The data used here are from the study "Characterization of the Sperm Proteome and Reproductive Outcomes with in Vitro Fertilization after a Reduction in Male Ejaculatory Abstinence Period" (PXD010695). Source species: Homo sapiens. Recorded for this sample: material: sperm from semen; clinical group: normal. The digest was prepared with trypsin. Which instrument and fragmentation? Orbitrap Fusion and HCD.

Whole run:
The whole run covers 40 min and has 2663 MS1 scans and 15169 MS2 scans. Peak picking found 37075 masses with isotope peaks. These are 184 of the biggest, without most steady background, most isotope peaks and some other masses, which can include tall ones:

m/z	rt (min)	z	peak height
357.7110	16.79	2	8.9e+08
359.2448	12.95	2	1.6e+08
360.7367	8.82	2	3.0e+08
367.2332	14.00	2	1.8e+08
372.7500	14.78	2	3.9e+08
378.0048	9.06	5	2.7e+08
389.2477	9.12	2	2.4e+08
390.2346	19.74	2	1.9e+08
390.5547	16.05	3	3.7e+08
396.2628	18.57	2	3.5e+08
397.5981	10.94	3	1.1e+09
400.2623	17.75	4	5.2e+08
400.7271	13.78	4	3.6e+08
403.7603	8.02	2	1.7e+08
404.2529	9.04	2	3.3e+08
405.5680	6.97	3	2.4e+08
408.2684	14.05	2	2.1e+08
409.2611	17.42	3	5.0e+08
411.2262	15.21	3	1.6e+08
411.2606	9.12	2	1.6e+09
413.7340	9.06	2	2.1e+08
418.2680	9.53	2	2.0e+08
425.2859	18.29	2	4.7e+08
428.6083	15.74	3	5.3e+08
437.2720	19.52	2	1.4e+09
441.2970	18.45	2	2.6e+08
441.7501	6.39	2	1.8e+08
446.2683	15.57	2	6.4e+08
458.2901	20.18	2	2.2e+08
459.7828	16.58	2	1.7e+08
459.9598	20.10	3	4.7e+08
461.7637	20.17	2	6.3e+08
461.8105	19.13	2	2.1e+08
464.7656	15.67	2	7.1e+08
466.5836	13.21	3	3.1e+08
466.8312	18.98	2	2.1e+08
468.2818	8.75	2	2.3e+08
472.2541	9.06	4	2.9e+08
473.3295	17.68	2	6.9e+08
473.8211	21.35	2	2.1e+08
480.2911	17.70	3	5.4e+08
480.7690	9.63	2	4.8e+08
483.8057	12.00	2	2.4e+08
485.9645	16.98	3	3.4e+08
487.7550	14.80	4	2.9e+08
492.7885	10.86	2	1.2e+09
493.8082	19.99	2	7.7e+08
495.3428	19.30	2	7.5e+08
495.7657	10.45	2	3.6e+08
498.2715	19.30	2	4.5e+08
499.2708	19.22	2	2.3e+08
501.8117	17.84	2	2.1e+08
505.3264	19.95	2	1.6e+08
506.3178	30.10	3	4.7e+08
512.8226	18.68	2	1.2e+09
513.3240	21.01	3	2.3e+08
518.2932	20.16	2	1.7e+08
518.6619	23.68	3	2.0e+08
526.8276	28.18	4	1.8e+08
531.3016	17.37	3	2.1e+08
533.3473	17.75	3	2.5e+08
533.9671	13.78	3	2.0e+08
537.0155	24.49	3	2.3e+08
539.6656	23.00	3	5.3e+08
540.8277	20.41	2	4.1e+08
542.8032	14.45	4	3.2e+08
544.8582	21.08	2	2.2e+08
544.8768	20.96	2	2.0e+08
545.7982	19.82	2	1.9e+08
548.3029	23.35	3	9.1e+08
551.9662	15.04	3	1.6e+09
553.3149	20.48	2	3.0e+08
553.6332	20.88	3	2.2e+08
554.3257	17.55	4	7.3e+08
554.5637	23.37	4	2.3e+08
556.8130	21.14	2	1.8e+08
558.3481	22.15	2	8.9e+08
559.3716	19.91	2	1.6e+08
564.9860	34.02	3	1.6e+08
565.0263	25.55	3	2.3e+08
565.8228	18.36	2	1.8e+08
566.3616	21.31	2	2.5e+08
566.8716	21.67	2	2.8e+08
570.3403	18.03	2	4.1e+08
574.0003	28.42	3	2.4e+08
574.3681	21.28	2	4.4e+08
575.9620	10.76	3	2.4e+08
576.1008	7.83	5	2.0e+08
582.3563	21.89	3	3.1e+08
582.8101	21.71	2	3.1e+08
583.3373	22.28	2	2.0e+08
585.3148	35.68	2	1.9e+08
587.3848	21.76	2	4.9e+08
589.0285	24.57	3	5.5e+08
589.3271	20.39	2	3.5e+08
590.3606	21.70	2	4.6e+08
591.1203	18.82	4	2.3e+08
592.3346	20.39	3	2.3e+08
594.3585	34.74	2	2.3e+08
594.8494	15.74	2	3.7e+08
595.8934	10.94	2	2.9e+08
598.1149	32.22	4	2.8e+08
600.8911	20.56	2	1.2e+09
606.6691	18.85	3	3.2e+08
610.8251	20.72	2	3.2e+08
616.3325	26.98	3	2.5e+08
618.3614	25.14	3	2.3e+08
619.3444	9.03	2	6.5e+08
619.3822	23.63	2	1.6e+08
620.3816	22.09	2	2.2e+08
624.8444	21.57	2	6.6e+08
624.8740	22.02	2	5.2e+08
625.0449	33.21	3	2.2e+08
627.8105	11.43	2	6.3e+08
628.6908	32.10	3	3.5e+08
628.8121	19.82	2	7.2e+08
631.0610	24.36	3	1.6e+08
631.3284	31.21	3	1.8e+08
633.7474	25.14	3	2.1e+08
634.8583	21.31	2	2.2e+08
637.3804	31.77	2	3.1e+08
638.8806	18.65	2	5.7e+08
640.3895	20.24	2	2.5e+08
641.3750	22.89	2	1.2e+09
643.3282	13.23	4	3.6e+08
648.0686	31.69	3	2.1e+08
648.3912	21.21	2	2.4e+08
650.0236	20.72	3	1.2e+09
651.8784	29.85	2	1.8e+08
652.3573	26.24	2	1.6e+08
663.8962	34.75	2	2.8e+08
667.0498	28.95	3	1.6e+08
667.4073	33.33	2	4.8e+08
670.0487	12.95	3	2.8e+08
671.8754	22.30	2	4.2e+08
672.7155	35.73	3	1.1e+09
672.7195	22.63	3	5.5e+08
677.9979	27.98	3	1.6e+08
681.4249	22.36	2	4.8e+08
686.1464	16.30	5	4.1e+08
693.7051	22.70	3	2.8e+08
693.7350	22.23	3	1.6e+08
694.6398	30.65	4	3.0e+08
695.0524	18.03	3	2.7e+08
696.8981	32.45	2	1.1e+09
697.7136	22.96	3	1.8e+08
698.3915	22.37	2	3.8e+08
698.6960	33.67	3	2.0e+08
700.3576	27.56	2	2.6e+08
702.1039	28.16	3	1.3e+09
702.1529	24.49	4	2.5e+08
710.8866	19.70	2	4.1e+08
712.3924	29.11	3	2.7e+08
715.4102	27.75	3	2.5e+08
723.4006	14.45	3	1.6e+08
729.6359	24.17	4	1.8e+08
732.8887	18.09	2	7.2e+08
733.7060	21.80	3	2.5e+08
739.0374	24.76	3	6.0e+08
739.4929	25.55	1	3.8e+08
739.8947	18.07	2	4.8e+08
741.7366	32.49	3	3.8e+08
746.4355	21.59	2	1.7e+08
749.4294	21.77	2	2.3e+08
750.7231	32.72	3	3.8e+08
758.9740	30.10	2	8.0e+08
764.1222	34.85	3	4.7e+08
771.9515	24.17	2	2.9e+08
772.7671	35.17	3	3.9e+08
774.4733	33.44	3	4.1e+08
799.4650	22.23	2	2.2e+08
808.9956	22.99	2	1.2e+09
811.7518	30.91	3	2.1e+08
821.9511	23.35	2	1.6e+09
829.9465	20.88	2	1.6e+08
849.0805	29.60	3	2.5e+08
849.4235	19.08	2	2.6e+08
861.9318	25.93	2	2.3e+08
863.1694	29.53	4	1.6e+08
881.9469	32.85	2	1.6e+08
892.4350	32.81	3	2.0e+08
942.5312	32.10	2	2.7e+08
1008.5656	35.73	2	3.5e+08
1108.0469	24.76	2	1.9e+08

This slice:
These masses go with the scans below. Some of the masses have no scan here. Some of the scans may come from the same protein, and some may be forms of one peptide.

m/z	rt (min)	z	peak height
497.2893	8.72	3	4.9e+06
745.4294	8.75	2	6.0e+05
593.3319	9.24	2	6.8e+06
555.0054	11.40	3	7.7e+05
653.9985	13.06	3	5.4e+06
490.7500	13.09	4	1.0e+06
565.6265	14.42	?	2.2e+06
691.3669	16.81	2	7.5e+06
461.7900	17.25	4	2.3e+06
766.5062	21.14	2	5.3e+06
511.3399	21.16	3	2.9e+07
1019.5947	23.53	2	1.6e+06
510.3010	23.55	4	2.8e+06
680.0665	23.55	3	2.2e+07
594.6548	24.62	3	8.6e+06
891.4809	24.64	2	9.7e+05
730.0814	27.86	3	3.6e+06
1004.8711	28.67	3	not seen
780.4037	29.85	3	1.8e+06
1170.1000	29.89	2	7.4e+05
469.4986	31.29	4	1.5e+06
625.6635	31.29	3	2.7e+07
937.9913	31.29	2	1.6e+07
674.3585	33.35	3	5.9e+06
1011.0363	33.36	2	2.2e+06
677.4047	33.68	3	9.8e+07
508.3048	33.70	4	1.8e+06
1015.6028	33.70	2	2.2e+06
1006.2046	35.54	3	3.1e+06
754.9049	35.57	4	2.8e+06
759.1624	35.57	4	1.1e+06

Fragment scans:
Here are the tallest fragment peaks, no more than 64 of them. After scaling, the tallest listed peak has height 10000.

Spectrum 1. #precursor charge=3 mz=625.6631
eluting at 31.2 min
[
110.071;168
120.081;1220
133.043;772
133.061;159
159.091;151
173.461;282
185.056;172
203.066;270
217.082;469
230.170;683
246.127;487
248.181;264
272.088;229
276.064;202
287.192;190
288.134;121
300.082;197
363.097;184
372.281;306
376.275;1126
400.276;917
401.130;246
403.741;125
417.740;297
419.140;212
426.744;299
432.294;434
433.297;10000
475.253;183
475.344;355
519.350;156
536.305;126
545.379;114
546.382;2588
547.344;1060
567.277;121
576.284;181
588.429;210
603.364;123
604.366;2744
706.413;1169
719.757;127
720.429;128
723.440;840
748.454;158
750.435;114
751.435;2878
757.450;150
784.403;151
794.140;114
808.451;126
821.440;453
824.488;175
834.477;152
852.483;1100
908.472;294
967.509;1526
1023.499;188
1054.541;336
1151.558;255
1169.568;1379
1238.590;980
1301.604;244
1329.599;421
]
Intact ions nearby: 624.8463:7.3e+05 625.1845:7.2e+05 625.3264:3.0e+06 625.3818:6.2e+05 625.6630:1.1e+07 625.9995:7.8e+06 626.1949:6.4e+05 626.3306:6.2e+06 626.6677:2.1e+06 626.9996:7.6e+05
Annotation:
y1+ +K[+229.1629]: 376.28
y2+ +G: 433.30
y3+ +I: 546.38
y4+ +C[+57.0215]: 706.41
y5+ +D: 821.44
y6+ +S: 908.47
y7+ +D: 1023.50
b1+ +[+229.1629]-G: 287.19
b2+ +I: 400.28
b3+ +F: 547.34
b4+ +G: 604.37
b5+ +F: 751.44
b6+ +T: 852.48
b7+ +D: 967.51
b8+ +S: 1054.54
b9+ +D: 1169.57
b10+ +C[+57.0215]: 1329.60
b6-H2O+: 834.48
b9-H2O+: 1151.56
a2+: 372.28
a3+: 519.35
a5+: 723.44
a6+: 824.49
a10+: 1301.60
int(DS-H2O): 185.06
int(DS): 203.07
int(TD): 217.08
int(DC[+57.0215]): 276.06
int(SDC[+57.0215]): 363.10
int(TDSD): 419.14
F immonium: 120.08
C(cam) immonium: 133.04
cleaved tag: 230.17
First choice: [+229.1629]-GIFGFTDSDC[+57.0215]IGK[+229.1629], near certain

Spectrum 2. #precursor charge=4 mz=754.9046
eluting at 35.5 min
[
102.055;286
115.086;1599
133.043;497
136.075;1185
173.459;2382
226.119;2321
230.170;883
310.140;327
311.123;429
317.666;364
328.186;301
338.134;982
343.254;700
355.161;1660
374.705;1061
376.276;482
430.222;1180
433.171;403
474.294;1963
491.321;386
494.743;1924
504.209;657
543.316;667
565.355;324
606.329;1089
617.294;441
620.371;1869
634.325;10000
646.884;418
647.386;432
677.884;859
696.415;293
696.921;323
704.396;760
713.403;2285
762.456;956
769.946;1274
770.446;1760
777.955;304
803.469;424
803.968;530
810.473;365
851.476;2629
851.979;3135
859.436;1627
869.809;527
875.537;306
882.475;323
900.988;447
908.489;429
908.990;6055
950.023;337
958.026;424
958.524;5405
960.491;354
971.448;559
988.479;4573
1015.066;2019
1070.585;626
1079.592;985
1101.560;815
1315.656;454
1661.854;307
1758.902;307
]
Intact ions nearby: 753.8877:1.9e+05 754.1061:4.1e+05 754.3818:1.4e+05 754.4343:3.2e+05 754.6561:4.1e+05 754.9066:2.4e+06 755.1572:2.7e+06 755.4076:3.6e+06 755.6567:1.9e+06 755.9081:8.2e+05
Annotation:
y2+ +YE: 311.12
y5+ +K[+229.1629]DV: 882.48
y6++ +K[+229.1629]: 620.37
y7++ +D: 677.88
y8++ +A: 713.40
y9++ +I: 769.95
y10++ +Y: 851.48
y11++ +D: 908.99
y11+++: 606.33
y12++ +V: 958.52
y13++ +I: 1015.07
y14++ +E: 1079.59
b1+ +[+229.1629]-L: 343.25
b2+ +M: 474.29
b3+ +C[+57.0215]: 634.33
b5+ +PQ: 859.44
b6+ +E: 988.48
b7+ +I: 1101.56
b9+ +VD: 1315.66
b16+++: 869.81
y8-H2O++: 704.40
y14-H2O++: 1070.59
b6-NH3+: 971.45
int(PQ): 226.12
int(IVD): 328.19
int(PQE): 355.16
E immonium: 102.06
C(cam) immonium: 133.04
Y immonium: 136.08
cleaved tag: 230.17
y9++ iso1: 770.45
y10++ iso1: 851.98
First choice: [+229.1629]-LMC[+57.0215]PQEIVDYIADK[+229.1629]K[+229.1629]DVYE, near certain

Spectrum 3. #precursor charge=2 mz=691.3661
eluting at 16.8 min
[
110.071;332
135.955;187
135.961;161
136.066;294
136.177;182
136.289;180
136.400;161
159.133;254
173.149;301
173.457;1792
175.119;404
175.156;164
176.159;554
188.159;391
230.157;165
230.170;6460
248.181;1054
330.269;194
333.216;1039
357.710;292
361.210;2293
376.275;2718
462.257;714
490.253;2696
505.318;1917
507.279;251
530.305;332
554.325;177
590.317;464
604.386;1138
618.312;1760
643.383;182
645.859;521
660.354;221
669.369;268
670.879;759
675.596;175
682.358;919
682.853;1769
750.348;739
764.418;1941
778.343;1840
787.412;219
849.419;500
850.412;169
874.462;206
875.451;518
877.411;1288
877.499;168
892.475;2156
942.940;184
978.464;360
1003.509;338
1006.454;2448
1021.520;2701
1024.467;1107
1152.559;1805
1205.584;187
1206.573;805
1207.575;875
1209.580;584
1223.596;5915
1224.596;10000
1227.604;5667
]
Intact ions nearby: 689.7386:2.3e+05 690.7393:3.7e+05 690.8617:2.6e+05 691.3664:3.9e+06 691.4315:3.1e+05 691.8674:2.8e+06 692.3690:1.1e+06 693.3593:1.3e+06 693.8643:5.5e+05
Annotation:
y1+ +K[+229.1629]: 376.28
y2+ +E: 505.32
y3+ +V: 604.39
y4+ +C[+57.0215]: 764.42
y5+ +Q: 892.48
y6+ +E: 1021.52
b1+ +[+229.1629]-M: 361.21
b2+ +E: 490.25
b3+ +Q: 618.31
b4+ +C[+57.0215]: 778.34
b5+ +V: 877.41
b6+ +E: 1006.45
y5-H2O+: 874.46
y5-NH3+: 875.45
y6-H2O+: 1003.51
a1+: 333.22
a2+: 462.26
a3+: 590.32
a4+: 750.35
a5+: 849.42
a6+: 978.46
precursor-H2O++: 682.36
precursor-NH3++: 682.85
cleaved tag: 230.17
First choice: [+229.1629]-MEQC[+57.0215]VEK[+229.1629], near certain

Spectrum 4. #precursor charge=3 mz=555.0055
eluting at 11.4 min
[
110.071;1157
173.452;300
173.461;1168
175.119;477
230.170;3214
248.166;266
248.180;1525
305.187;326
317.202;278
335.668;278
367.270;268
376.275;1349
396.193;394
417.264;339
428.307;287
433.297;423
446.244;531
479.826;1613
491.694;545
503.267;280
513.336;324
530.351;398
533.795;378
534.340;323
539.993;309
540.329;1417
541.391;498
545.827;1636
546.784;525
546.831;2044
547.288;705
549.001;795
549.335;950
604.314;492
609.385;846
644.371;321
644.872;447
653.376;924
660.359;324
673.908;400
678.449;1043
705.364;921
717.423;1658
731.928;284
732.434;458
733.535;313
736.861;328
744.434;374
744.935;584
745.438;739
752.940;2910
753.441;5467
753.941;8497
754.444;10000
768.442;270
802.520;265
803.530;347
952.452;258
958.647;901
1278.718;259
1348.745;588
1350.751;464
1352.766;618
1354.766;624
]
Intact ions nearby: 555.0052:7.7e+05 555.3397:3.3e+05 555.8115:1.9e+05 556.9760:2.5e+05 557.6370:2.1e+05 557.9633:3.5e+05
Annotation:
y1+ +K[+229.1629]: 376.28
y2+ +K[+229.1629]: 733.54
y2++: 367.27
y4+ +PQ: 958.65
y4++: 479.83
y5++ +T: 530.35
y7++ +GT: 609.39
y8++ +E: 673.91
b1+ +[+229.1629]-S: 317.20
b2+ +E: 446.24
b3+ +G: 503.27
b4+ +T: 604.31
b5+ +T: 705.36
b8++ +PQK[+229.1629]: 644.37
precursor-H2O+++: 549.00
precursor-NH3+++: 549.34
cleaved tag: 230.17
b8++ iso1: 644.87
First choice: [+229.1629]-SEGTTPQK[+229.1629]K[+229.1629], near certain

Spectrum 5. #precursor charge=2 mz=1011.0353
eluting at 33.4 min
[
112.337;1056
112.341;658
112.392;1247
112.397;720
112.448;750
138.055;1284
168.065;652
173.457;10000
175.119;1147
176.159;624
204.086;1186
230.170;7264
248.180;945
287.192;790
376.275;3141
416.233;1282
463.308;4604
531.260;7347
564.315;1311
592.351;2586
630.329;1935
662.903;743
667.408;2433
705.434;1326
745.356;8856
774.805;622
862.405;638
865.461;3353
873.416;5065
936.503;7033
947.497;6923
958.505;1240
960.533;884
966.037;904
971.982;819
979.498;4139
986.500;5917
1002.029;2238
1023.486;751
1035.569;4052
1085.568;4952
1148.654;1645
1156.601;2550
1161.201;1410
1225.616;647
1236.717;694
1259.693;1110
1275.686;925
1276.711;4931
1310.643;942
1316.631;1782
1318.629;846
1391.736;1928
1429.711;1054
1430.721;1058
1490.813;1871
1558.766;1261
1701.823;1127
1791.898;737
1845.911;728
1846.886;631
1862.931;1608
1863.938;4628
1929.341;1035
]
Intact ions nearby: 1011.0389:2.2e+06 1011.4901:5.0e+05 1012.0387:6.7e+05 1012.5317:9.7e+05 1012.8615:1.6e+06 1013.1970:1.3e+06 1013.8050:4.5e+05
Annotation:
y1+ +K[+229.1629]: 376.28
y2+ +S: 463.31
y3+ +E: 592.35
y4+ +I: 705.43
y5+ +C[+57.0215]: 865.46
y6+ +A: 936.50
y7+ +V: 1035.57
y8+ +L: 1148.65
y9+ +Q: 1276.71
y10+ +D: 1391.74
y11+ +V: 1490.81
b1+ +[+229.1629]-G: 287.19
b2+ +E: 416.23
b3+ +D: 531.26
b4+ +V: 630.33
b5+ +D: 745.36
b6+ +Q: 873.42
b7+ +L: 986.50
b8+ +V: 1085.57
b9+ +A: 1156.60
b10+ +C[+57.0215]: 1316.63
b11+ +I: 1429.71
b12+ +E: 1558.77
y9-NH3+: 1259.69
a7+: 958.51
precursor-H2O++: 1002.03
cleaved tag: 230.17
b11+ iso1: 1430.72
First choice: [+229.1629]-GEDVDQLVAC[+57.0215]IESK[+229.1629], near certain

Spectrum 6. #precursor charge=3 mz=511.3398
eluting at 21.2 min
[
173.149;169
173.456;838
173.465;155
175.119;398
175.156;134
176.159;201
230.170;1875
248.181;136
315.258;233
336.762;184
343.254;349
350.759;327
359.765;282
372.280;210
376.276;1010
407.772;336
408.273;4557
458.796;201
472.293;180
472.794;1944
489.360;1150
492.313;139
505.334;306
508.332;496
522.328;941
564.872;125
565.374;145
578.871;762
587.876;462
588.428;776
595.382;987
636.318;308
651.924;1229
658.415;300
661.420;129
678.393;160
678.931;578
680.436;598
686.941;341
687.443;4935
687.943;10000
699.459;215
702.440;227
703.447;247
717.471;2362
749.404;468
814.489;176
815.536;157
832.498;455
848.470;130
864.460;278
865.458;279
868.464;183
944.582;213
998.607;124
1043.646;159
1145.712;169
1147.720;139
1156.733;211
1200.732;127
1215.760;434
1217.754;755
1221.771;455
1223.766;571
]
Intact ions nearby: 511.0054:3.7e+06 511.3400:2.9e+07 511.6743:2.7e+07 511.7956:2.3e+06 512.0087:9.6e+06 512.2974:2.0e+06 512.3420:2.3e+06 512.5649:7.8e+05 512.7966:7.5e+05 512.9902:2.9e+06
Annotation:
y1+ +K[+229.1629]: 376.28
y2+ +L: 489.36
y3+ +V: 588.43
y4+ +E: 717.47
y5+ +D: 832.50
y6++ +K[+229.1629]: 595.38
b1+ +[+229.1629]-L: 343.25
b2++ +K[+229.1629]: 350.76
b3+ +D: 815.54
b3++: 408.27
b4+ +E: 944.58
b4++: 472.79
b5+ +V: 1043.65
b5++: 522.33
b6+ +L: 1156.73
b6++: 578.87
y4-H2O+: 699.46
y5-H2O+: 814.49
a1+: 315.26
precursor-H2O+++: 505.33
cleaved tag: 230.17
First choice: [+229.1629]-LK[+229.1629]DEVLK[+229.1629], near certain

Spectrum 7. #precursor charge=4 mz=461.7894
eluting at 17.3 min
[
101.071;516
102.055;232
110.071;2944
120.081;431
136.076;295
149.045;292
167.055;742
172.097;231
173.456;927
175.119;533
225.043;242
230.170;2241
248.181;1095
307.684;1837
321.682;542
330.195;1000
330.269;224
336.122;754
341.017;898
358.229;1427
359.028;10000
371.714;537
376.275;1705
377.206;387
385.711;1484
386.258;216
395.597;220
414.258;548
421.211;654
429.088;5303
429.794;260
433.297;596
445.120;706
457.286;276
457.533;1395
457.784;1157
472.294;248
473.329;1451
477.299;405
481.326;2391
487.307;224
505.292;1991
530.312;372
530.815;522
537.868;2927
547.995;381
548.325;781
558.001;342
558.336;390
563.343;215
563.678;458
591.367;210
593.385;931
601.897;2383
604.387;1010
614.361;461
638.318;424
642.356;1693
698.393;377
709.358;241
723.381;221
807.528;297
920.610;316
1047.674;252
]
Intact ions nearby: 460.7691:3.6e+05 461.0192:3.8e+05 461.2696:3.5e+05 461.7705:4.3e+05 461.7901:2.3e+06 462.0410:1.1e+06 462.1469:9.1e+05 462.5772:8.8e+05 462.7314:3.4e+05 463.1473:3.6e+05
Annotation:
y1+ +K[+229.1629]: 376.28
y3+ +VE: 604.39
y4++ +K[+229.1629]: 481.33
y5++ +I: 537.87
y6++ +Q: 601.90
b1+ +[+229.1629]-Q: 358.23
b2+ +F: 505.29
b3+ +H: 642.36
b3++: 321.68
b4++ +Q: 385.71
b6+++ +IK[+229.1629]: 414.26
y2-H2O+: 487.31
y6-NH3++: 593.39
a2+: 477.30
a3+: 614.36
precursor-H2O++++: 457.29
precursor-NH3++++: 457.53
Q immonium: 101.07
E immonium: 102.06
H immonium: 110.07
F immonium: 120.08
cleaved tag: 230.17
precursor-NH3++++ iso1: 457.78
First choice: [+229.1629]-QFHQIK[+229.1629]VEK[+229.1629], near certain

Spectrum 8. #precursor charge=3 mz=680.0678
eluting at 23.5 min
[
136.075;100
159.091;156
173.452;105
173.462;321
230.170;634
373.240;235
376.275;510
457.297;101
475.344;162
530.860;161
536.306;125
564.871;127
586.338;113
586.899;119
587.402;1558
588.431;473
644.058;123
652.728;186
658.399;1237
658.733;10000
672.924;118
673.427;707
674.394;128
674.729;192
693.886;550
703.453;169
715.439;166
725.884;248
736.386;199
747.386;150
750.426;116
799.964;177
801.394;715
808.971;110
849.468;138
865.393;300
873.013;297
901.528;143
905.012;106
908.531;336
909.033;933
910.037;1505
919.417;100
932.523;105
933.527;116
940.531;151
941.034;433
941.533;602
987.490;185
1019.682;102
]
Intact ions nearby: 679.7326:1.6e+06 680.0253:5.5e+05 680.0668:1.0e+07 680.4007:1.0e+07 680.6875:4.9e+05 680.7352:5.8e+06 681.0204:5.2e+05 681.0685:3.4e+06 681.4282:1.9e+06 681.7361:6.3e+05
Annotation:
y1+ +K[+229.1629]: 376.28
y2+ +V: 475.34
y3+ +L: 588.43
y4+ +D: 703.45
y5++ +K[+229.1629]: 530.86
y6++ +I: 587.40
b6+: 865.39
b9++ +IK[+229.1629]D: 725.88
b6-CH4SO+: 801.39
a2+: 373.24
precursor-CH4SO+++: 658.73
precursor-NH3+++: 674.39
cleaved tag: 230.17
precursor-NH3+++ iso1: 674.73
First choice: [+229.1629]-GNTTM[+15.9949]DIK[+229.1629]DLVK[+229.1629], near certain

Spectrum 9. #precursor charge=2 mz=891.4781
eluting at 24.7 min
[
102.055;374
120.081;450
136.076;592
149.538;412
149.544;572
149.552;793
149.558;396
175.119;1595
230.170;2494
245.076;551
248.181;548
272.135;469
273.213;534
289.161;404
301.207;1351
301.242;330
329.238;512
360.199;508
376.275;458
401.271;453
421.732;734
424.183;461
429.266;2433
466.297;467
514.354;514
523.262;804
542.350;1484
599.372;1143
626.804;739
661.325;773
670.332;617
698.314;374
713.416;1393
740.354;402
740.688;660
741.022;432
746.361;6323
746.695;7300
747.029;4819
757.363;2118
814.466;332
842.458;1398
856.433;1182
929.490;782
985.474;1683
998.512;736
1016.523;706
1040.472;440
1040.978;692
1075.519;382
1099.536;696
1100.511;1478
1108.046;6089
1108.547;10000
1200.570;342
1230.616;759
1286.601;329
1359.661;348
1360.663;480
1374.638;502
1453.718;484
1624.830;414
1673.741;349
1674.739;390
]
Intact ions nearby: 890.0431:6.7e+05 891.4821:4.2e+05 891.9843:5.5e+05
Annotation:
y1+ +R: 175.12
y6+: 661.33
y9+ +LWD: 1075.52
y12+ +HLQ: 1453.72
b1+ +[+229.1629]-V: 329.24
b2+ +H: 466.30
a1+: 301.24
E immonium: 102.06
cleaved tag: 230.17
First choice: [+229.1629]-VHLQLWDTAGQER, very likely

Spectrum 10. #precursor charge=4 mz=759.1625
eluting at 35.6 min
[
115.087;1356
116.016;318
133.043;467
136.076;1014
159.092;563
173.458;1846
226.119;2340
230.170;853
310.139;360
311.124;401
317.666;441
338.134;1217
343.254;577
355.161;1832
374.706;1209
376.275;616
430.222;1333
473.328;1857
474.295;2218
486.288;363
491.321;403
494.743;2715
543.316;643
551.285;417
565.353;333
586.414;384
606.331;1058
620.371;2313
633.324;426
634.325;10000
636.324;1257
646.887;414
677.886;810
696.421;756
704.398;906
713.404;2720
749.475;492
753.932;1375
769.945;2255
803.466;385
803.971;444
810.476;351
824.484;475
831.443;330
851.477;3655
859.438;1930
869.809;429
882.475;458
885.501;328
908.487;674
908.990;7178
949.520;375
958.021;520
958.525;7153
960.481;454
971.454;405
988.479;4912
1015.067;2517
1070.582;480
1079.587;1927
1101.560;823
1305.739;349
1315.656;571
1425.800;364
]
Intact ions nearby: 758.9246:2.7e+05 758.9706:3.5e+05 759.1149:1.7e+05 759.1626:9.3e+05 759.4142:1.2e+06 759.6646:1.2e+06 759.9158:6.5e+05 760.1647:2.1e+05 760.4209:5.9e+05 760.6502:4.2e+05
Annotation:
y2+ +YE: 311.12
y5+ +K[+229.1629]DV: 882.48
y6++ +K[+229.1629]: 620.37
y7++ +D: 677.89
y8+ +A: 1425.80
y8++: 713.40
y9++ +I: 769.95
y10++ +Y: 851.48
y11++ +D: 908.99
y11+++: 606.33
y12++ +V: 958.53
y13++ +I: 1015.07
y14++ +E: 1079.59
b1+ +[+229.1629]-L: 343.25
b2+ +M: 474.30
b3+ +C[+57.0215]: 634.33
y8-H2O++: 704.40
y12-H2O++: 949.52
y14-H2O++: 1070.58
C(cam) immonium: 133.04
Y immonium: 136.08
cleaved tag: 230.17
First choice: [+229.1629]-LMC[+57.0215]P[+15.9949]QEIVDYIADK[+229.1629]K[+229.1629]DVYE with an M+1 precursor, very likely

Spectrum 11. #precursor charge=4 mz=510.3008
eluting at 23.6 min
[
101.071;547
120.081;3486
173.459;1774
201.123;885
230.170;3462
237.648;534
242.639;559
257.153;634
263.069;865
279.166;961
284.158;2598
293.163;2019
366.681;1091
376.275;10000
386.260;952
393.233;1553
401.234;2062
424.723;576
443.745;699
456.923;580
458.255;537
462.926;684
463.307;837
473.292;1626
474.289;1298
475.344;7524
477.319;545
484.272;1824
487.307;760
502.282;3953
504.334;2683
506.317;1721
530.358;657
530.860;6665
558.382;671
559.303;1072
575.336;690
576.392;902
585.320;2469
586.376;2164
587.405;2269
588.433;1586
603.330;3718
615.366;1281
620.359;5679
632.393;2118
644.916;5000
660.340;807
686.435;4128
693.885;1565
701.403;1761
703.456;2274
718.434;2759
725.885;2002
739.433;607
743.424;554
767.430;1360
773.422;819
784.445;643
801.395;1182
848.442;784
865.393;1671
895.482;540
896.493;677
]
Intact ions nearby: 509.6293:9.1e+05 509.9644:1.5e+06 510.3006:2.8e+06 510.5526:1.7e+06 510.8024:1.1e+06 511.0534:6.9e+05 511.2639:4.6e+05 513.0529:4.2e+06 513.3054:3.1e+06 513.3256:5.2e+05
Same neutral mass as scan 8, in a different charge state and at about the same time. Recurring here: that scan's b6+, b9++, y1+, y2+, y3+, y4+, y5++ and y6++.
Annotation:
y1+ +K[+229.1629]: 376.28
y2+ +V: 475.34
y3+ +L: 588.43
y4+ +D: 703.46
y5++ +K[+229.1629]: 530.86
y6++ +I: 587.41
y7++ +D: 644.92
y8++ +M[+15.9949]: 718.43
b2+ +[+229.1629]-GN: 401.23
b3+ +T: 502.28
b4+ +T: 603.33
b6+ +M[+15.9949]D: 865.39
b9++ +IK[+229.1629]D: 725.89
y4-NH3+: 686.44
b3-H2O+: 484.27
b4-H2O+: 585.32
b6-CH4SO+: 801.40
b10-H2O++: 773.42
a3+: 474.29
a4+: 575.34
int(M[+15.9949]D): 263.07
int(K[+229.1629]D): 473.29
int(DIK[+229.1629]): 586.38
int(DIK[+229.1629]D): 701.40
cleaved tag: 230.17
First choice: [+229.1629]-GNTTM[+15.9949]DIK[+229.1629]DLVK[+229.1629], near certain

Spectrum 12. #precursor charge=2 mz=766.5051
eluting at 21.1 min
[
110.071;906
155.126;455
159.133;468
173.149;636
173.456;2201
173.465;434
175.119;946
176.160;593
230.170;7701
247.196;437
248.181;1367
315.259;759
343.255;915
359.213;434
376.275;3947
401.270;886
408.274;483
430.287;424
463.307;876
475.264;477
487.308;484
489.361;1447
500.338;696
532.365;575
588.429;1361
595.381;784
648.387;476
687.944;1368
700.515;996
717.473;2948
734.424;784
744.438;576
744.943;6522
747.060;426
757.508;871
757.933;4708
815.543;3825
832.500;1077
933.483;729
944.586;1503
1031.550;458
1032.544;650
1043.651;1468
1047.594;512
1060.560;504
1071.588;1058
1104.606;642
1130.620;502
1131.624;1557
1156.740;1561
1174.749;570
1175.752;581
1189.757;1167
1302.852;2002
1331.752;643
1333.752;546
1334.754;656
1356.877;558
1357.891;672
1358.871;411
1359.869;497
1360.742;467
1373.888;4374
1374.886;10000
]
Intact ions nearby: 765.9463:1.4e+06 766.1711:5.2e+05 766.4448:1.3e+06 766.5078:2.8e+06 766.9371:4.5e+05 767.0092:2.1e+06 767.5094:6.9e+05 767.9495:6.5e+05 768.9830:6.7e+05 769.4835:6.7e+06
The same neutral mass as scan 6, at another charge and at about the same time. Recurring here: scan 6's b5+, b6+, y1+, y2+, y3+, y4+, y5+ and y6++.
Annotation:
y1+ +K[+229.1629]: 376.28
y2+ +L: 489.36
y3+ +V: 588.43
y4+ +E: 717.47
y5+ +D: 832.50
y6+ +K[+229.1629]: 1189.76
y6++: 595.38
b1+ +[+229.1629]-L: 343.26
b2+ +K[+229.1629]: 700.52
b3+ +D: 815.54
b4+ +E: 944.59
b5+ +V: 1043.65
b6+ +L: 1156.74
a1+: 315.26
precursor-H2O++: 757.51
cleaved tag: 230.17
First choice: [+229.1629]-LK[+229.1629]DEVLK[+229.1629], near certain

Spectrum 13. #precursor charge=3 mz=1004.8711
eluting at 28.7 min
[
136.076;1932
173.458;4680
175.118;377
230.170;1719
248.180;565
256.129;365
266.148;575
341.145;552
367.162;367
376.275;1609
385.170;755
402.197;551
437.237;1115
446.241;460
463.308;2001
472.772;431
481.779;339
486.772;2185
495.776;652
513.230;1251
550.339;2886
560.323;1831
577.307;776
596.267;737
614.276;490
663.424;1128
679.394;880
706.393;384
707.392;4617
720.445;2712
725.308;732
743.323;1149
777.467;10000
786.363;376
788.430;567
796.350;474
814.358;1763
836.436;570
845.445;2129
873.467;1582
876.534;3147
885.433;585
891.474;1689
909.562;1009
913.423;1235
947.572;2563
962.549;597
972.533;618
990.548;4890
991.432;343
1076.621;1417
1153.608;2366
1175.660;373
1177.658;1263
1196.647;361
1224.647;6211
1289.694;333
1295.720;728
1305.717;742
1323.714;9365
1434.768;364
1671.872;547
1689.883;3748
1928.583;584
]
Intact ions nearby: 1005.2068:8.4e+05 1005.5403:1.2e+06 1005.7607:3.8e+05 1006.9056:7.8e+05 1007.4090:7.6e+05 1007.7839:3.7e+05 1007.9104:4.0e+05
Annotation:
y1+ +K[+229.1629]: 376.28
y2+ +S: 463.31
y3+ +S: 550.34
y4+ +L: 663.42
y5+ +G: 720.45
y6+ +G: 777.47
y7+ +V: 876.53
y8+ +A: 947.57
y9+ +E: 1076.62
y10+ +T: 1177.66
y11+ +Q: 1305.72
y12+ +E: 1434.77
y15+ +PGT: 1689.88
y15++: 845.45
b3+ +[+229.1629]-TTQ: 560.32
b4+ +F: 707.39
b6+ +PS: 891.47
b7+ +V: 990.55
b8+ +Y: 1153.61
b9+ +A: 1224.65
b10+ +V: 1323.71
y15-H2O+: 1671.87
y15-H2O++: 836.44
b6-H2O+: 873.47
b7-H2O+: 972.53
a4+: 679.39
a7+: 962.55
a9+: 1196.65
a10+: 1295.72
int(PGT): 256.13
int(PGTE): 385.17
int(PGTEQ): 513.23
int(PGTEQT): 614.28
Y immonium: 136.08
cleaved tag: 230.17
First choice: [+229.1629]-TTQFPSVYAVPGTEQTEAVGGLSSK[+229.1629], near certain

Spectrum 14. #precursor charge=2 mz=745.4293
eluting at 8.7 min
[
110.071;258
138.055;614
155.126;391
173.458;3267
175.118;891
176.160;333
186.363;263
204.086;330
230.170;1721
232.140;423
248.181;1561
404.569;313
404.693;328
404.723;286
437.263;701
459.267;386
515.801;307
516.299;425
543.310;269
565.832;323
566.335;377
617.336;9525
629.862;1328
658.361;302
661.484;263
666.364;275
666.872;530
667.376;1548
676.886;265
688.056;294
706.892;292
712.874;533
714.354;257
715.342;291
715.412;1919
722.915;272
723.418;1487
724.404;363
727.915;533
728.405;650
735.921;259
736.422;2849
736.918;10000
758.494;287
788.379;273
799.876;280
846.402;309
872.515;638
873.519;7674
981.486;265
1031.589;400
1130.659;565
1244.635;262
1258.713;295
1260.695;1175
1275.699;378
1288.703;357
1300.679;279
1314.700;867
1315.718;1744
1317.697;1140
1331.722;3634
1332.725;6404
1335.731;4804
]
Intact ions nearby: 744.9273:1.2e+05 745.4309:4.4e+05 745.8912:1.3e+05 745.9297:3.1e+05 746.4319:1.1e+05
Annotation:
y1+ +R: 175.12
y2+ +G: 232.14
y4+ +VQ: 459.27
y6+ +GT: 617.34
y8+ +ND: 846.40
b3+ +[+229.1629]-GK[+229.1629]N: 758.49
b4+ +D: 873.52
b6+ +GT: 1031.59
b6++: 516.30
b7+ +V: 1130.66
b7++: 565.83
b8+ +Q: 1258.71
b8++: 629.86
y7-H2O+: 714.35
y7-NH3+: 715.34
precursor-H2O++: 736.42
precursor-NH3++: 736.92
cleaved tag: 230.17
b7++ iso1: 566.34
First choice: [+229.1629]-GK[+229.1629]NDGTVQGR, near certain

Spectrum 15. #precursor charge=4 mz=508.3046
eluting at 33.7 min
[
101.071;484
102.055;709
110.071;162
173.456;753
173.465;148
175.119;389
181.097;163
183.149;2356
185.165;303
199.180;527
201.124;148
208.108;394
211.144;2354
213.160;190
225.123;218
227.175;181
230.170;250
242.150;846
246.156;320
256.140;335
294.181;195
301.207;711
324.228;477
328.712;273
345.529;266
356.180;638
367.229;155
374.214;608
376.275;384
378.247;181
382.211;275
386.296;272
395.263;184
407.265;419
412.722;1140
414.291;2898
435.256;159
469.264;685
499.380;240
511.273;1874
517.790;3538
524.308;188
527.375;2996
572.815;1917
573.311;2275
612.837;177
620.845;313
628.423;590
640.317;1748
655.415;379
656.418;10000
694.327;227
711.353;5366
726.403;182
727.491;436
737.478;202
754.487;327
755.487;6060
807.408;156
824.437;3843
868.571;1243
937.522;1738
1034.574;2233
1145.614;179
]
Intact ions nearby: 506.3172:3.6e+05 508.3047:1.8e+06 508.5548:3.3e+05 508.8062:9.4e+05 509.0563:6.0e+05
Annotation:
y1+ +R: 175.12
y2+ +A: 246.16
y3+ +Q: 374.21
y4+ +H: 511.27
y4++: 256.14
y5+ +E: 640.32
y6+ +A: 711.35
y6++: 356.18
y7+ +I: 824.44
y7++: 412.72
y8+ +L: 937.52
y8++: 469.26
y9+ +P: 1034.57
y9++: 517.79
y9+++: 345.53
b1+ +[+229.1629]-A: 301.21
b2+ +L: 414.29
b3+ +I: 527.38
b4+ +E: 656.42
b5+ +V: 755.49
b6+ +L: 868.57
y6-NH3+: 694.33
y7-NH3+: 807.41
y10-NH3+: 1145.61
y10-H2O++: 572.82
y10-NH3++: 573.31
b5-H2O+: 737.48
a2+: 386.30
a3+: 499.38
a4+: 628.42
a5+: 727.49
int(PL-CO): 183.15
int(VL-CO): 185.17
int(LI-CO): 199.18
int(PL): 211.14
int(VL): 213.16
int(LI): 227.18
int(LQ): 242.15
int(PLI): 324.23
int(PLIA): 395.26
int(PLIAE): 524.31
Q immonium: 101.07
E immonium: 102.06
H immonium: 110.07
cleaved tag: 230.17
First choice: [+229.1629]-ALIEVLQPLIAEHQAR, near certain

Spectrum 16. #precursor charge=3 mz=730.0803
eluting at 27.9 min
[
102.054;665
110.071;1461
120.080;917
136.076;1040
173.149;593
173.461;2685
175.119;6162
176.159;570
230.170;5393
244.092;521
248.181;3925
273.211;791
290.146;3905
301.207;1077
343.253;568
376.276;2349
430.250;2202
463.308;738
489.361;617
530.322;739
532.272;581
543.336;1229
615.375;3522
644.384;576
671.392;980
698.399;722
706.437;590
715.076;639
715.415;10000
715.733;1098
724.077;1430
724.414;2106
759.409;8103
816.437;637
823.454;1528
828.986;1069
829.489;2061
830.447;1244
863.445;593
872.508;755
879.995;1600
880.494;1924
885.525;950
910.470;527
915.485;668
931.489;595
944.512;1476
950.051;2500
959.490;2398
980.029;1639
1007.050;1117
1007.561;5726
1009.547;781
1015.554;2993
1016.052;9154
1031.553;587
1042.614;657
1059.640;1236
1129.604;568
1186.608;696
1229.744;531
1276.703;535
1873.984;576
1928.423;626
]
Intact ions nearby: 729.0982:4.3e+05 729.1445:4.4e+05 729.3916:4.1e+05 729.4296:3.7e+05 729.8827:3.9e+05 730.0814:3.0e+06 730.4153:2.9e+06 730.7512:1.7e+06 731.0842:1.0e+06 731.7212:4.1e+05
Annotation:
y1+ +R: 175.12
y2+ +D: 290.15
y4+ +LE: 532.27
y7+ +GLK[+229.1629]: 1059.64
y7++: 530.32
y9+ +GL: 1229.74
y9++: 615.38
y11++ +AE: 715.42
y13++ +TD: 823.45
y14++ +I: 880.00
y15++ +E: 944.51
b1+ +[+229.1629]-A: 301.21
b2+ +E: 430.25
b3+ +I: 543.34
b4+ +T: 644.38
b5+ +D: 759.41
b6+ +A: 830.45
b7+ +E: 959.49
b9+ +GL: 1129.60
b10+ +G: 1186.61
b12++ +LK[+229.1629]: 828.99
b13++ +L: 885.53
b14++ +E: 950.05
b15++ +D: 1007.56
y5-NH3+: 872.51
y7-NH3+: 1042.61
a1+: 273.21
a7+: 931.49
precursor-H2O+++: 724.08
E immonium: 102.05
cleaved tag: 230.17
precursor-H2O+++ iso1: 724.41
b12++ iso1: 829.49
y14++ iso1: 880.49
First choice: [+229.1629]-AEITDAEGLGLK[+229.1629]LEDR, near certain

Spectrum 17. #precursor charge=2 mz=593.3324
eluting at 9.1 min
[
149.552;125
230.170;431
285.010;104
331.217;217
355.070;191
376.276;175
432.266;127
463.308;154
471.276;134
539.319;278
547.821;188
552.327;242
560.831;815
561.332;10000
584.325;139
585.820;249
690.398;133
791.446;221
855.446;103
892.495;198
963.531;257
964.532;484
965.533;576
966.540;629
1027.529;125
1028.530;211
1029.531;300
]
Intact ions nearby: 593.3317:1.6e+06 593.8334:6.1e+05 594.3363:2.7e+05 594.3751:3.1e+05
Annotation:
y1+ +K[+229.1629]: 376.28
y2+ +S: 463.31
y6+: 855.45
b1+ +[+229.1629]-T: 331.22
b2+ +T: 432.27
y5-CH4SO+: 690.40
y6-CH4SO+: 791.45
precursor-CH4SO++: 561.33
precursor-H2O++: 584.33
cleaved tag: 230.17
First choice: [+229.1629]-TTSGM[+15.9949]SK[+229.1629], very likely

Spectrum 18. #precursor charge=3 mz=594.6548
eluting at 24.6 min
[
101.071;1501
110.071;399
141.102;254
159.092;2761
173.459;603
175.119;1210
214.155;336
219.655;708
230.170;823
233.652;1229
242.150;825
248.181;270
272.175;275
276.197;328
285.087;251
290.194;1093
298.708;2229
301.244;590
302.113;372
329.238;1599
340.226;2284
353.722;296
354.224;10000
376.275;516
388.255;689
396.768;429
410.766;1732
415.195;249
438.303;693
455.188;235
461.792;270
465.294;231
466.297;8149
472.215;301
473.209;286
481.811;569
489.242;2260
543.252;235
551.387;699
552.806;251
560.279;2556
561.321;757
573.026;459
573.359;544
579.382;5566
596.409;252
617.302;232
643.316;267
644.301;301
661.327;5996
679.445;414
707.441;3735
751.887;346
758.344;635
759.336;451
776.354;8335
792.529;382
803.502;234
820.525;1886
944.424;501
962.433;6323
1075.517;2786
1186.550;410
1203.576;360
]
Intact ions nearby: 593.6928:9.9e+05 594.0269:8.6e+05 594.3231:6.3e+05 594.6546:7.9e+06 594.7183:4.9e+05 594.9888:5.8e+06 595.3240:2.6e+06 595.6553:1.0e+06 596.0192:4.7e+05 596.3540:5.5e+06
The same neutral mass as scan 9, at another charge and at about the same time. The peaks in common include that scan's b1+, b2+, y1+, y6+ and y9+.
Annotation:
y1+ +R: 175.12
y4+ +GQE: 489.24
y5+ +A: 560.28
y6+ +T: 661.33
y7+ +D: 776.35
y8+ +W: 962.43
y9+ +L: 1075.52
y10+ +Q: 1203.58
b1+ +[+229.1629]-V: 329.24
b2+ +H: 466.30
b2++: 233.65
b3+ +L: 579.38
b3++: 290.19
b4+ +Q: 707.44
b4++: 354.22
b5+ +L: 820.53
b5++: 410.77
b7++ +WD: 561.32
y3-NH3+: 415.20
y4-NH3+: 472.22
y5-NH3+: 543.25
y6-H2O+: 643.32
y6-NH3+: 644.30
y7-H2O+: 758.34
y8-H2O+: 944.42
y8-NH3++: 473.21
y10-NH3+: 1186.55
b5-NH3+: 803.50
b7-NH3++: 552.81
a1+: 301.24
a2+: 438.30
a3+: 551.39
a4+: 679.45
a5+: 792.53
int(LQ-CO): 214.16
int(LQ): 242.15
int(WD): 302.11
Q immonium: 101.07
H immonium: 110.07
W immonium: 159.09
cleaved tag: 230.17
First choice: [+229.1629]-VHLQLWDTAGQER, near certain

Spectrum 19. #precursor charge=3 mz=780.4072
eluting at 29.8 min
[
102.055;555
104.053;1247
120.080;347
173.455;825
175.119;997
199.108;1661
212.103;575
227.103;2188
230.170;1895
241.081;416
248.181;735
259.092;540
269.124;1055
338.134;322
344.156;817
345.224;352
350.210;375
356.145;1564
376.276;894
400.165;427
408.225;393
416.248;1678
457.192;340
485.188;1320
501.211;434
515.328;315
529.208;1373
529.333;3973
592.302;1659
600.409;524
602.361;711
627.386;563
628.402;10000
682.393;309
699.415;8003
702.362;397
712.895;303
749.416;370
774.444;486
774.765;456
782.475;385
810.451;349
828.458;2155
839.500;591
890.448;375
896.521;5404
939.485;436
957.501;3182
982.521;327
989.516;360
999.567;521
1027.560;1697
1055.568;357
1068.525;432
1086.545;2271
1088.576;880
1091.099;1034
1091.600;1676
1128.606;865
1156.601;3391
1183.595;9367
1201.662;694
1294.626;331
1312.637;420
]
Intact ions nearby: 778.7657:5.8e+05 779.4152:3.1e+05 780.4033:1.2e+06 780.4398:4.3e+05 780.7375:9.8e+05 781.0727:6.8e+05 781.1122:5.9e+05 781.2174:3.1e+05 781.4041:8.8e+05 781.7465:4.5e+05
Annotation:
y1+ +R: 175.12
y3+ +AV: 345.22
y5+ +VA: 515.33
y6+ +S: 602.36
y7+ +P: 699.42
y7++: 350.21
y8+ +E: 828.46
y9+ +E: 957.50
y10+ +E: 1086.55
y11+ +P: 1183.60
y11++: 592.30
y12+ +E: 1312.64
b1+ +[+229.1629]-W: 416.25
b2+ +I: 529.33
b3+ +V: 628.40
b5+ +PG: 782.48
b6+ +G: 839.50
b7+ +G: 896.52
b8+ +M: 1027.56
b9+ +E: 1156.60
y7-NH3+: 682.39
y8-H2O+: 810.45
y9-H2O+: 939.49
y10-H2O+: 1068.53
y12-H2O+: 1294.63
a3+: 600.41
a8+: 999.57
a9+: 1128.61
int(EP-CO): 199.11
int(PGG): 212.10
int(EP): 227.10
int(EE-H2O): 241.08
int(EE): 259.09
int(PGGG): 269.12
int(EPE-H2O): 338.13
int(EPE): 356.15
int(PGGGM): 400.17
int(EPEE): 485.19
int(PGGGME): 529.21
E immonium: 102.06
M immonium: 104.05
cleaved tag: 230.17
First choice: [+229.1629]-WIVPGGGMEPEEEPSVAAVR, very likely

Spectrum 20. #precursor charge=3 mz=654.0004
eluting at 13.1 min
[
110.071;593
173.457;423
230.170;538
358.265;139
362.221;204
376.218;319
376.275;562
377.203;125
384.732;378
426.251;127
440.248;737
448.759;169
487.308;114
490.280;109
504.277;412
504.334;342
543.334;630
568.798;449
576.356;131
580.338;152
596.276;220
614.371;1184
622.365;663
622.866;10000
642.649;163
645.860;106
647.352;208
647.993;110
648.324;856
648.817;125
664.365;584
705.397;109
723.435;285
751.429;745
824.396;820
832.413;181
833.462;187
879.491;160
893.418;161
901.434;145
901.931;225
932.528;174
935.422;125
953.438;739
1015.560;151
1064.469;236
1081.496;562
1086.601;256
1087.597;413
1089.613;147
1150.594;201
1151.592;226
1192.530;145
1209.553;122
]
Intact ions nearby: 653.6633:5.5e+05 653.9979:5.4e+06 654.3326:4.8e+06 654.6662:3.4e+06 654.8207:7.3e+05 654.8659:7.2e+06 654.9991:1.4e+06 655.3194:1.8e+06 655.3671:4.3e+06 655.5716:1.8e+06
Annotation:
y1+ +K[+229.1629]: 376.28
y2+ +Q: 504.33
y3+ +C[+57.0215]: 664.37
y4+ +C[+57.0215]: 824.40
y5+ +E: 953.44
y6+ +Q: 1081.50
y7+ +Q: 1209.55
b3+ +[+229.1629]-LAE: 543.33
b4+ +A: 614.37
b5+ +H: 751.43
b5++: 376.22
b6+ +Q: 879.49
b6++: 440.25
b7++ +Q: 504.28
b8++ +E: 568.80
b9++ +C[+57.0215]: 648.82
y1-H2O+: 358.27
y2-NH3+: 487.31
y5-H2O+: 935.42
y6-NH3+: 1064.47
y7-NH3+: 1192.53
y7-H2O++: 596.28
a5+: 723.44
precursor-H2O+++: 647.99
precursor-NH3+++: 648.32
H immonium: 110.07
cleaved tag: 230.17
First choice: [+229.1629]-LAEAHQQEC[+57.0215]C[+57.0215]QK[+229.1629], near certain

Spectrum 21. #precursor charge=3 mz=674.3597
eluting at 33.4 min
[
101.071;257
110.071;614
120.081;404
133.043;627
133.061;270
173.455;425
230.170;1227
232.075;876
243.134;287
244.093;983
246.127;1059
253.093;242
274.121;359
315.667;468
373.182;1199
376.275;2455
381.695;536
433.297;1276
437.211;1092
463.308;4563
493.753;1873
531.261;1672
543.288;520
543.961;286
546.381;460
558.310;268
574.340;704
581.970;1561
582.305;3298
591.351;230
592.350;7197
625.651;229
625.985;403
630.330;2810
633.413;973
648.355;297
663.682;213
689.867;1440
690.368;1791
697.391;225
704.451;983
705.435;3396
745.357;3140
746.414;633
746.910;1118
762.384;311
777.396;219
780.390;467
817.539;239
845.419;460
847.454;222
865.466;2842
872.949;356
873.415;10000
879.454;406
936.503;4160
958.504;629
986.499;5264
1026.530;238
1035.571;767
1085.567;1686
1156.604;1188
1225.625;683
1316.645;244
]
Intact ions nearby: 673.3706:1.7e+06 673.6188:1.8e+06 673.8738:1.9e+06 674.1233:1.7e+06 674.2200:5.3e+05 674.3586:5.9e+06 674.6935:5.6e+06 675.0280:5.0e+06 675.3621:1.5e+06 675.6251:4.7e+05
Same neutral mass as scan 5, in a different charge state and at about the same time. Shared peaks include scan 5's b10+, y1+, y2+, y3+, y4+, y5+, y6+ and y7+.
Annotation:
y1+ +K[+229.1629]: 376.28
y2+ +S: 463.31
y3+ +E: 592.35
y4+ +I: 705.44
y5+ +C[+57.0215]: 865.47
y6+ +A: 936.50
y7+ +V: 1035.57
b3+ +[+229.1629]-GED: 531.26
b4+ +V: 630.33
b5+ +D: 745.36
b6+ +Q: 873.42
b7+ +L: 986.50
b8+ +V: 1085.57
b9+ +A: 1156.60
b10+ +C[+57.0215]: 1316.65
y3-H2O+: 574.34
y5-H2O+: 847.45
a6+: 845.42
a7+: 958.50
int(AC[+57.0215]): 232.08
int(IE): 243.13
int(DQ): 244.09
int(C[+57.0215]I-CO): 246.13
int(C[+57.0215]I): 274.12
Q immonium: 101.07
C(cam) immonium: 133.04
cleaved tag: 230.17
First choice: [+229.1629]-GEDVDQLVAC[+57.0215]IESK[+229.1629], near certain
Further peaks fit a co-eluting peptide: [+229.1629]-AM[+15.9949]SIM[+15.9949]NSFVTDIFER (3+, m/z 674.67): b4+ 648.36, y6+ 780.39, y7+ 879.45, y8+ 1026.53

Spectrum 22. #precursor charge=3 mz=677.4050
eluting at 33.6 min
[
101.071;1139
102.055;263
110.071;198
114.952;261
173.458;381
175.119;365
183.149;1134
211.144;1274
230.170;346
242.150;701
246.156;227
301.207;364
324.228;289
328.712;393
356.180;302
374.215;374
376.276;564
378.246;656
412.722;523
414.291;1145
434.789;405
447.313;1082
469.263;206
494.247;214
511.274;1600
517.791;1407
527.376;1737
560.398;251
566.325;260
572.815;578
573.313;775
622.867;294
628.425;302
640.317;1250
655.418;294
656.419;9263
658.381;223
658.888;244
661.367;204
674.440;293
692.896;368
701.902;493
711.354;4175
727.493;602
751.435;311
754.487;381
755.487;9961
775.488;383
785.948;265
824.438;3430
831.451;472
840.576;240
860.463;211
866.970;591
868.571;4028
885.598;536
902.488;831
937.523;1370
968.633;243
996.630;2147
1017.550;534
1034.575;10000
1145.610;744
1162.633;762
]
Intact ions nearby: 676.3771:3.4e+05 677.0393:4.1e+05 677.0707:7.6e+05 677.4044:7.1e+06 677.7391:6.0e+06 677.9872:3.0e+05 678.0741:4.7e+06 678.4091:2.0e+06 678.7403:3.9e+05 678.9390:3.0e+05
The same neutral mass as scan 15, at another charge and at about the same time. Recurring here: that scan's y6+, y6++, y7+, y7++, y8+, y8++, y9+ and y9++.
Annotation:
y1+ +R: 175.12
y2+ +A: 246.16
y3+ +Q: 374.22
y4+ +H: 511.27
y5+ +E: 640.32
y6+ +A: 711.35
y6++: 356.18
y7+ +I: 824.44
y7++: 412.72
y8+ +L: 937.52
y8++: 469.26
y9+ +P: 1034.58
y9++: 517.79
y10+ +Q: 1162.63
b1+ +[+229.1629]-A: 301.21
b2+ +L: 414.29
b3+ +I: 527.38
b4+ +E: 656.42
b5+ +V: 755.49
b6+ +L: 868.57
b7+ +Q: 996.63
y4-NH3+: 494.25
y9-NH3+: 1017.55
y10-NH3+: 1145.61
y10-H2O++: 572.82
y10-NH3++: 573.31
a4+: 628.43
a5+: 727.49
a6+: 840.58
a7+: 968.63
int(PL-CO): 183.15
int(PL): 211.14
int(LQ): 242.15
int(PLI): 324.23
int(PLIAEH): 661.37
Q immonium: 101.07
E immonium: 102.06
H immonium: 110.07
cleaved tag: 230.17
First choice: [+229.1629]-ALIEVLQPLIAEHQAR, near certain

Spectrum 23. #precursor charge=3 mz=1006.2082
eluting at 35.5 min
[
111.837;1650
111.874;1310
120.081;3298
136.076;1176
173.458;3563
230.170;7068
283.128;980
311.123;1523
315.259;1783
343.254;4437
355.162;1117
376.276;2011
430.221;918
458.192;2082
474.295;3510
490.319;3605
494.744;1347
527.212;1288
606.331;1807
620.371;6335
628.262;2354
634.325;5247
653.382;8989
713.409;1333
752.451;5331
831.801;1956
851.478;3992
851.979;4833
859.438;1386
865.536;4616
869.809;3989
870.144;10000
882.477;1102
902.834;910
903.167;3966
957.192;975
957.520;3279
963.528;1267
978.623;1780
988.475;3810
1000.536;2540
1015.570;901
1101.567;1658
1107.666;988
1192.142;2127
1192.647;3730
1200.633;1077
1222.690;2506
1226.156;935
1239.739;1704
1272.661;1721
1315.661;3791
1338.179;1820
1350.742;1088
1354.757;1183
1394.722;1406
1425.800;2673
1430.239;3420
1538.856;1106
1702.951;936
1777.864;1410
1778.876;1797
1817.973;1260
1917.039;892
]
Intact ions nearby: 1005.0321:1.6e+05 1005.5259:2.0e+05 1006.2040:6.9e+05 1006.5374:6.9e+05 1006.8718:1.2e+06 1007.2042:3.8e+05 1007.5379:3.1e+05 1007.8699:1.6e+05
Same neutral mass as scan 2, at another charge and at about the same time. Recurring here: scan 2's b6+, b7+, b9+, y2+, y5+, y6++, y8++ and y10++.
Annotation:
y2+ +YE: 311.12
y5+ +K[+229.1629]DV: 882.48
y6+ +K[+229.1629]: 1239.74
y6++: 620.37
y7+ +D: 1354.76
y8+ +A: 1425.80
y8++: 713.41
y10++ +YI: 851.48
y16++: 1192.14
b1+ +[+229.1629]-L: 343.25
b2+ +M: 474.30
b3+ +C[+57.0215]: 634.33
b5+ +PQ: 859.44
b6+ +E: 988.48
b7+ +I: 1101.57
b8+ +V: 1200.63
b9+ +D: 1315.66
b13+: 1777.86
a1+: 315.26
a3+: 606.33
precursor-NH3+++: 1000.54
int(PQE): 355.16
Y immonium: 136.08
cleaved tag: 230.17
y10++ iso1: 851.98
y16++ iso1: 1192.65
b13+ iso1: 1778.88
First choice: [+229.1629]-LMC[+57.0215]PQEIVDYIADK[+229.1629]K[+229.1629]DVYE, near certain

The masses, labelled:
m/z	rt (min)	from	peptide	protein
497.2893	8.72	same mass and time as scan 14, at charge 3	[+229.1629]-GK[+229.1629]NDGTVQGR	DCTN1
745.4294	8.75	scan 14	[+229.1629]-GK[+229.1629]NDGTVQGR	DCTN1
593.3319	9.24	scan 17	[+229.1629]-TTSGM[+15.9949]SK[+229.1629]	CABYR
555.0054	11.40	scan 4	[+229.1629]-SEGTTPQK[+229.1629]K[+229.1629]	CABYR
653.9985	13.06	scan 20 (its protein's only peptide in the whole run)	[+229.1629]-LAEAHQQEC[+57.0215]C[+57.0215]QK[+229.1629]	SNX5 (rests on one peptide)
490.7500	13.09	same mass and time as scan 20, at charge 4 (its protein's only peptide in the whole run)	[+229.1629]-LAEAHQQEC[+57.0215]C[+57.0215]QK[+229.1629]	SNX5 (rests on one peptide)
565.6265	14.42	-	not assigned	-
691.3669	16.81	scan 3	[+229.1629]-MEQC[+57.0215]VEK[+229.1629]	RAB27B
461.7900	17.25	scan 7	[+229.1629]-QFHQIK[+229.1629]VEK[+229.1629]	CABYR
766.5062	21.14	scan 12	[+229.1629]-LK[+229.1629]DEVLK[+229.1629]	DCTN1 (or a close relative)
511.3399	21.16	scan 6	[+229.1629]-LK[+229.1629]DEVLK[+229.1629]	DCTN1 (or a close relative)
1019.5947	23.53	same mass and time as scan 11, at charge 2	[+229.1629]-GNTTM[+15.9949]DIK[+229.1629]DLVK[+229.1629]	CABYR
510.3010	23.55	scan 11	[+229.1629]-GNTTM[+15.9949]DIK[+229.1629]DLVK[+229.1629]	CABYR
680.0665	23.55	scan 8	[+229.1629]-GNTTM[+15.9949]DIK[+229.1629]DLVK[+229.1629]	CABYR
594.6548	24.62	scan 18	[+229.1629]-VHLQLWDTAGQER	RAB27B
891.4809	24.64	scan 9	[+229.1629]-VHLQLWDTAGQER	RAB27B
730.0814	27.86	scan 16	[+229.1629]-AEITDAEGLGLK[+229.1629]LEDR	DCTN1
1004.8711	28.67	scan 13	[+229.1629]-TTQFPSVYAVPGTEQTEAVGGLSSK[+229.1629]	CABYR
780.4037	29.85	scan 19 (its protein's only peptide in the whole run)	[+229.1629]-WIVPGGGMEPEEEPSVAAVR	NUDT3 (rests on one peptide)
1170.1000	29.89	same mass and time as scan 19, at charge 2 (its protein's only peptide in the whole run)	[+229.1629]-WIVPGGGMEPEEEPSVAAVR	NUDT3 (rests on one peptide)
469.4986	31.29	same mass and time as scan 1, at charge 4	[+229.1629]-GIFGFTDSDC[+57.0215]IGK[+229.1629]	WARS1
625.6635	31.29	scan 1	[+229.1629]-GIFGFTDSDC[+57.0215]IGK[+229.1629]	WARS1
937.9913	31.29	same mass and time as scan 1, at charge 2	[+229.1629]-GIFGFTDSDC[+57.0215]IGK[+229.1629]	WARS1
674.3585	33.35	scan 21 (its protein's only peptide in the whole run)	[+229.1629]-GEDVDQLVAC[+57.0215]IESK[+229.1629]	PDXDC1 (rests on one peptide)
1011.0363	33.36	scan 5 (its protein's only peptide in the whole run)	[+229.1629]-GEDVDQLVAC[+57.0215]IESK[+229.1629]	PDXDC1 (rests on one peptide)
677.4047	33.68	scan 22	[+229.1629]-ALIEVLQPLIAEHQAR	WARS1
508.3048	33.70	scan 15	[+229.1629]-ALIEVLQPLIAEHQAR	WARS1
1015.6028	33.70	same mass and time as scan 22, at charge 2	[+229.1629]-ALIEVLQPLIAEHQAR	WARS1
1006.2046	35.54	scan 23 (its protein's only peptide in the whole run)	[+229.1629]-LMC[+57.0215]PQEIVDYIADK[+229.1629]K[+229.1629]DVYE	NDUFAB1 (rests on one peptide)
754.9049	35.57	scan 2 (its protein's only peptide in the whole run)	[+229.1629]-LMC[+57.0215]PQEIVDYIADK[+229.1629]K[+229.1629]DVYE	NDUFAB1 (rests on one peptide)
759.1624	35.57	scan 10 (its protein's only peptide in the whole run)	[+229.1629]-LMC[+57.0215]P[+15.9949]QEIVDYIADK[+229.1629]K[+229.1629]DVYE with an M+1 precursor	NDUFAB1 (rests on one peptide)

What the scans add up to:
- Scans 1, 15 and 22: 2 peptides of Tryptophan--tRNA ligase, cytoplasmic (WARS1, P23381). These scans cover residues 265-277 and 433-448 of its 471 residues.
- Scans 3, 9 and 18: 2 peptides of Ras-related protein Rab-27B (RAB27B, O00194). These scans cover residues 68-80 and 185-191 of its 218 residues.
- Scans 4, 7, 8, 11, 13 and 17: 5 peptides of Calcium-binding tyrosine phosphorylation-regulated protein (CABYR, O75952). These scans cover residues 49-69, 71-79, 119-143 and 351-357 of its 493 residues.
- Scans 6, 12, 14 and 16: 3 peptides of Dynactin subunit 1 (DCTN1, Q14203). These scans cover residues 67-76, 933-948 and 1202-1208 of its 1278 residues. 1 of the peptides could also come from a close relative.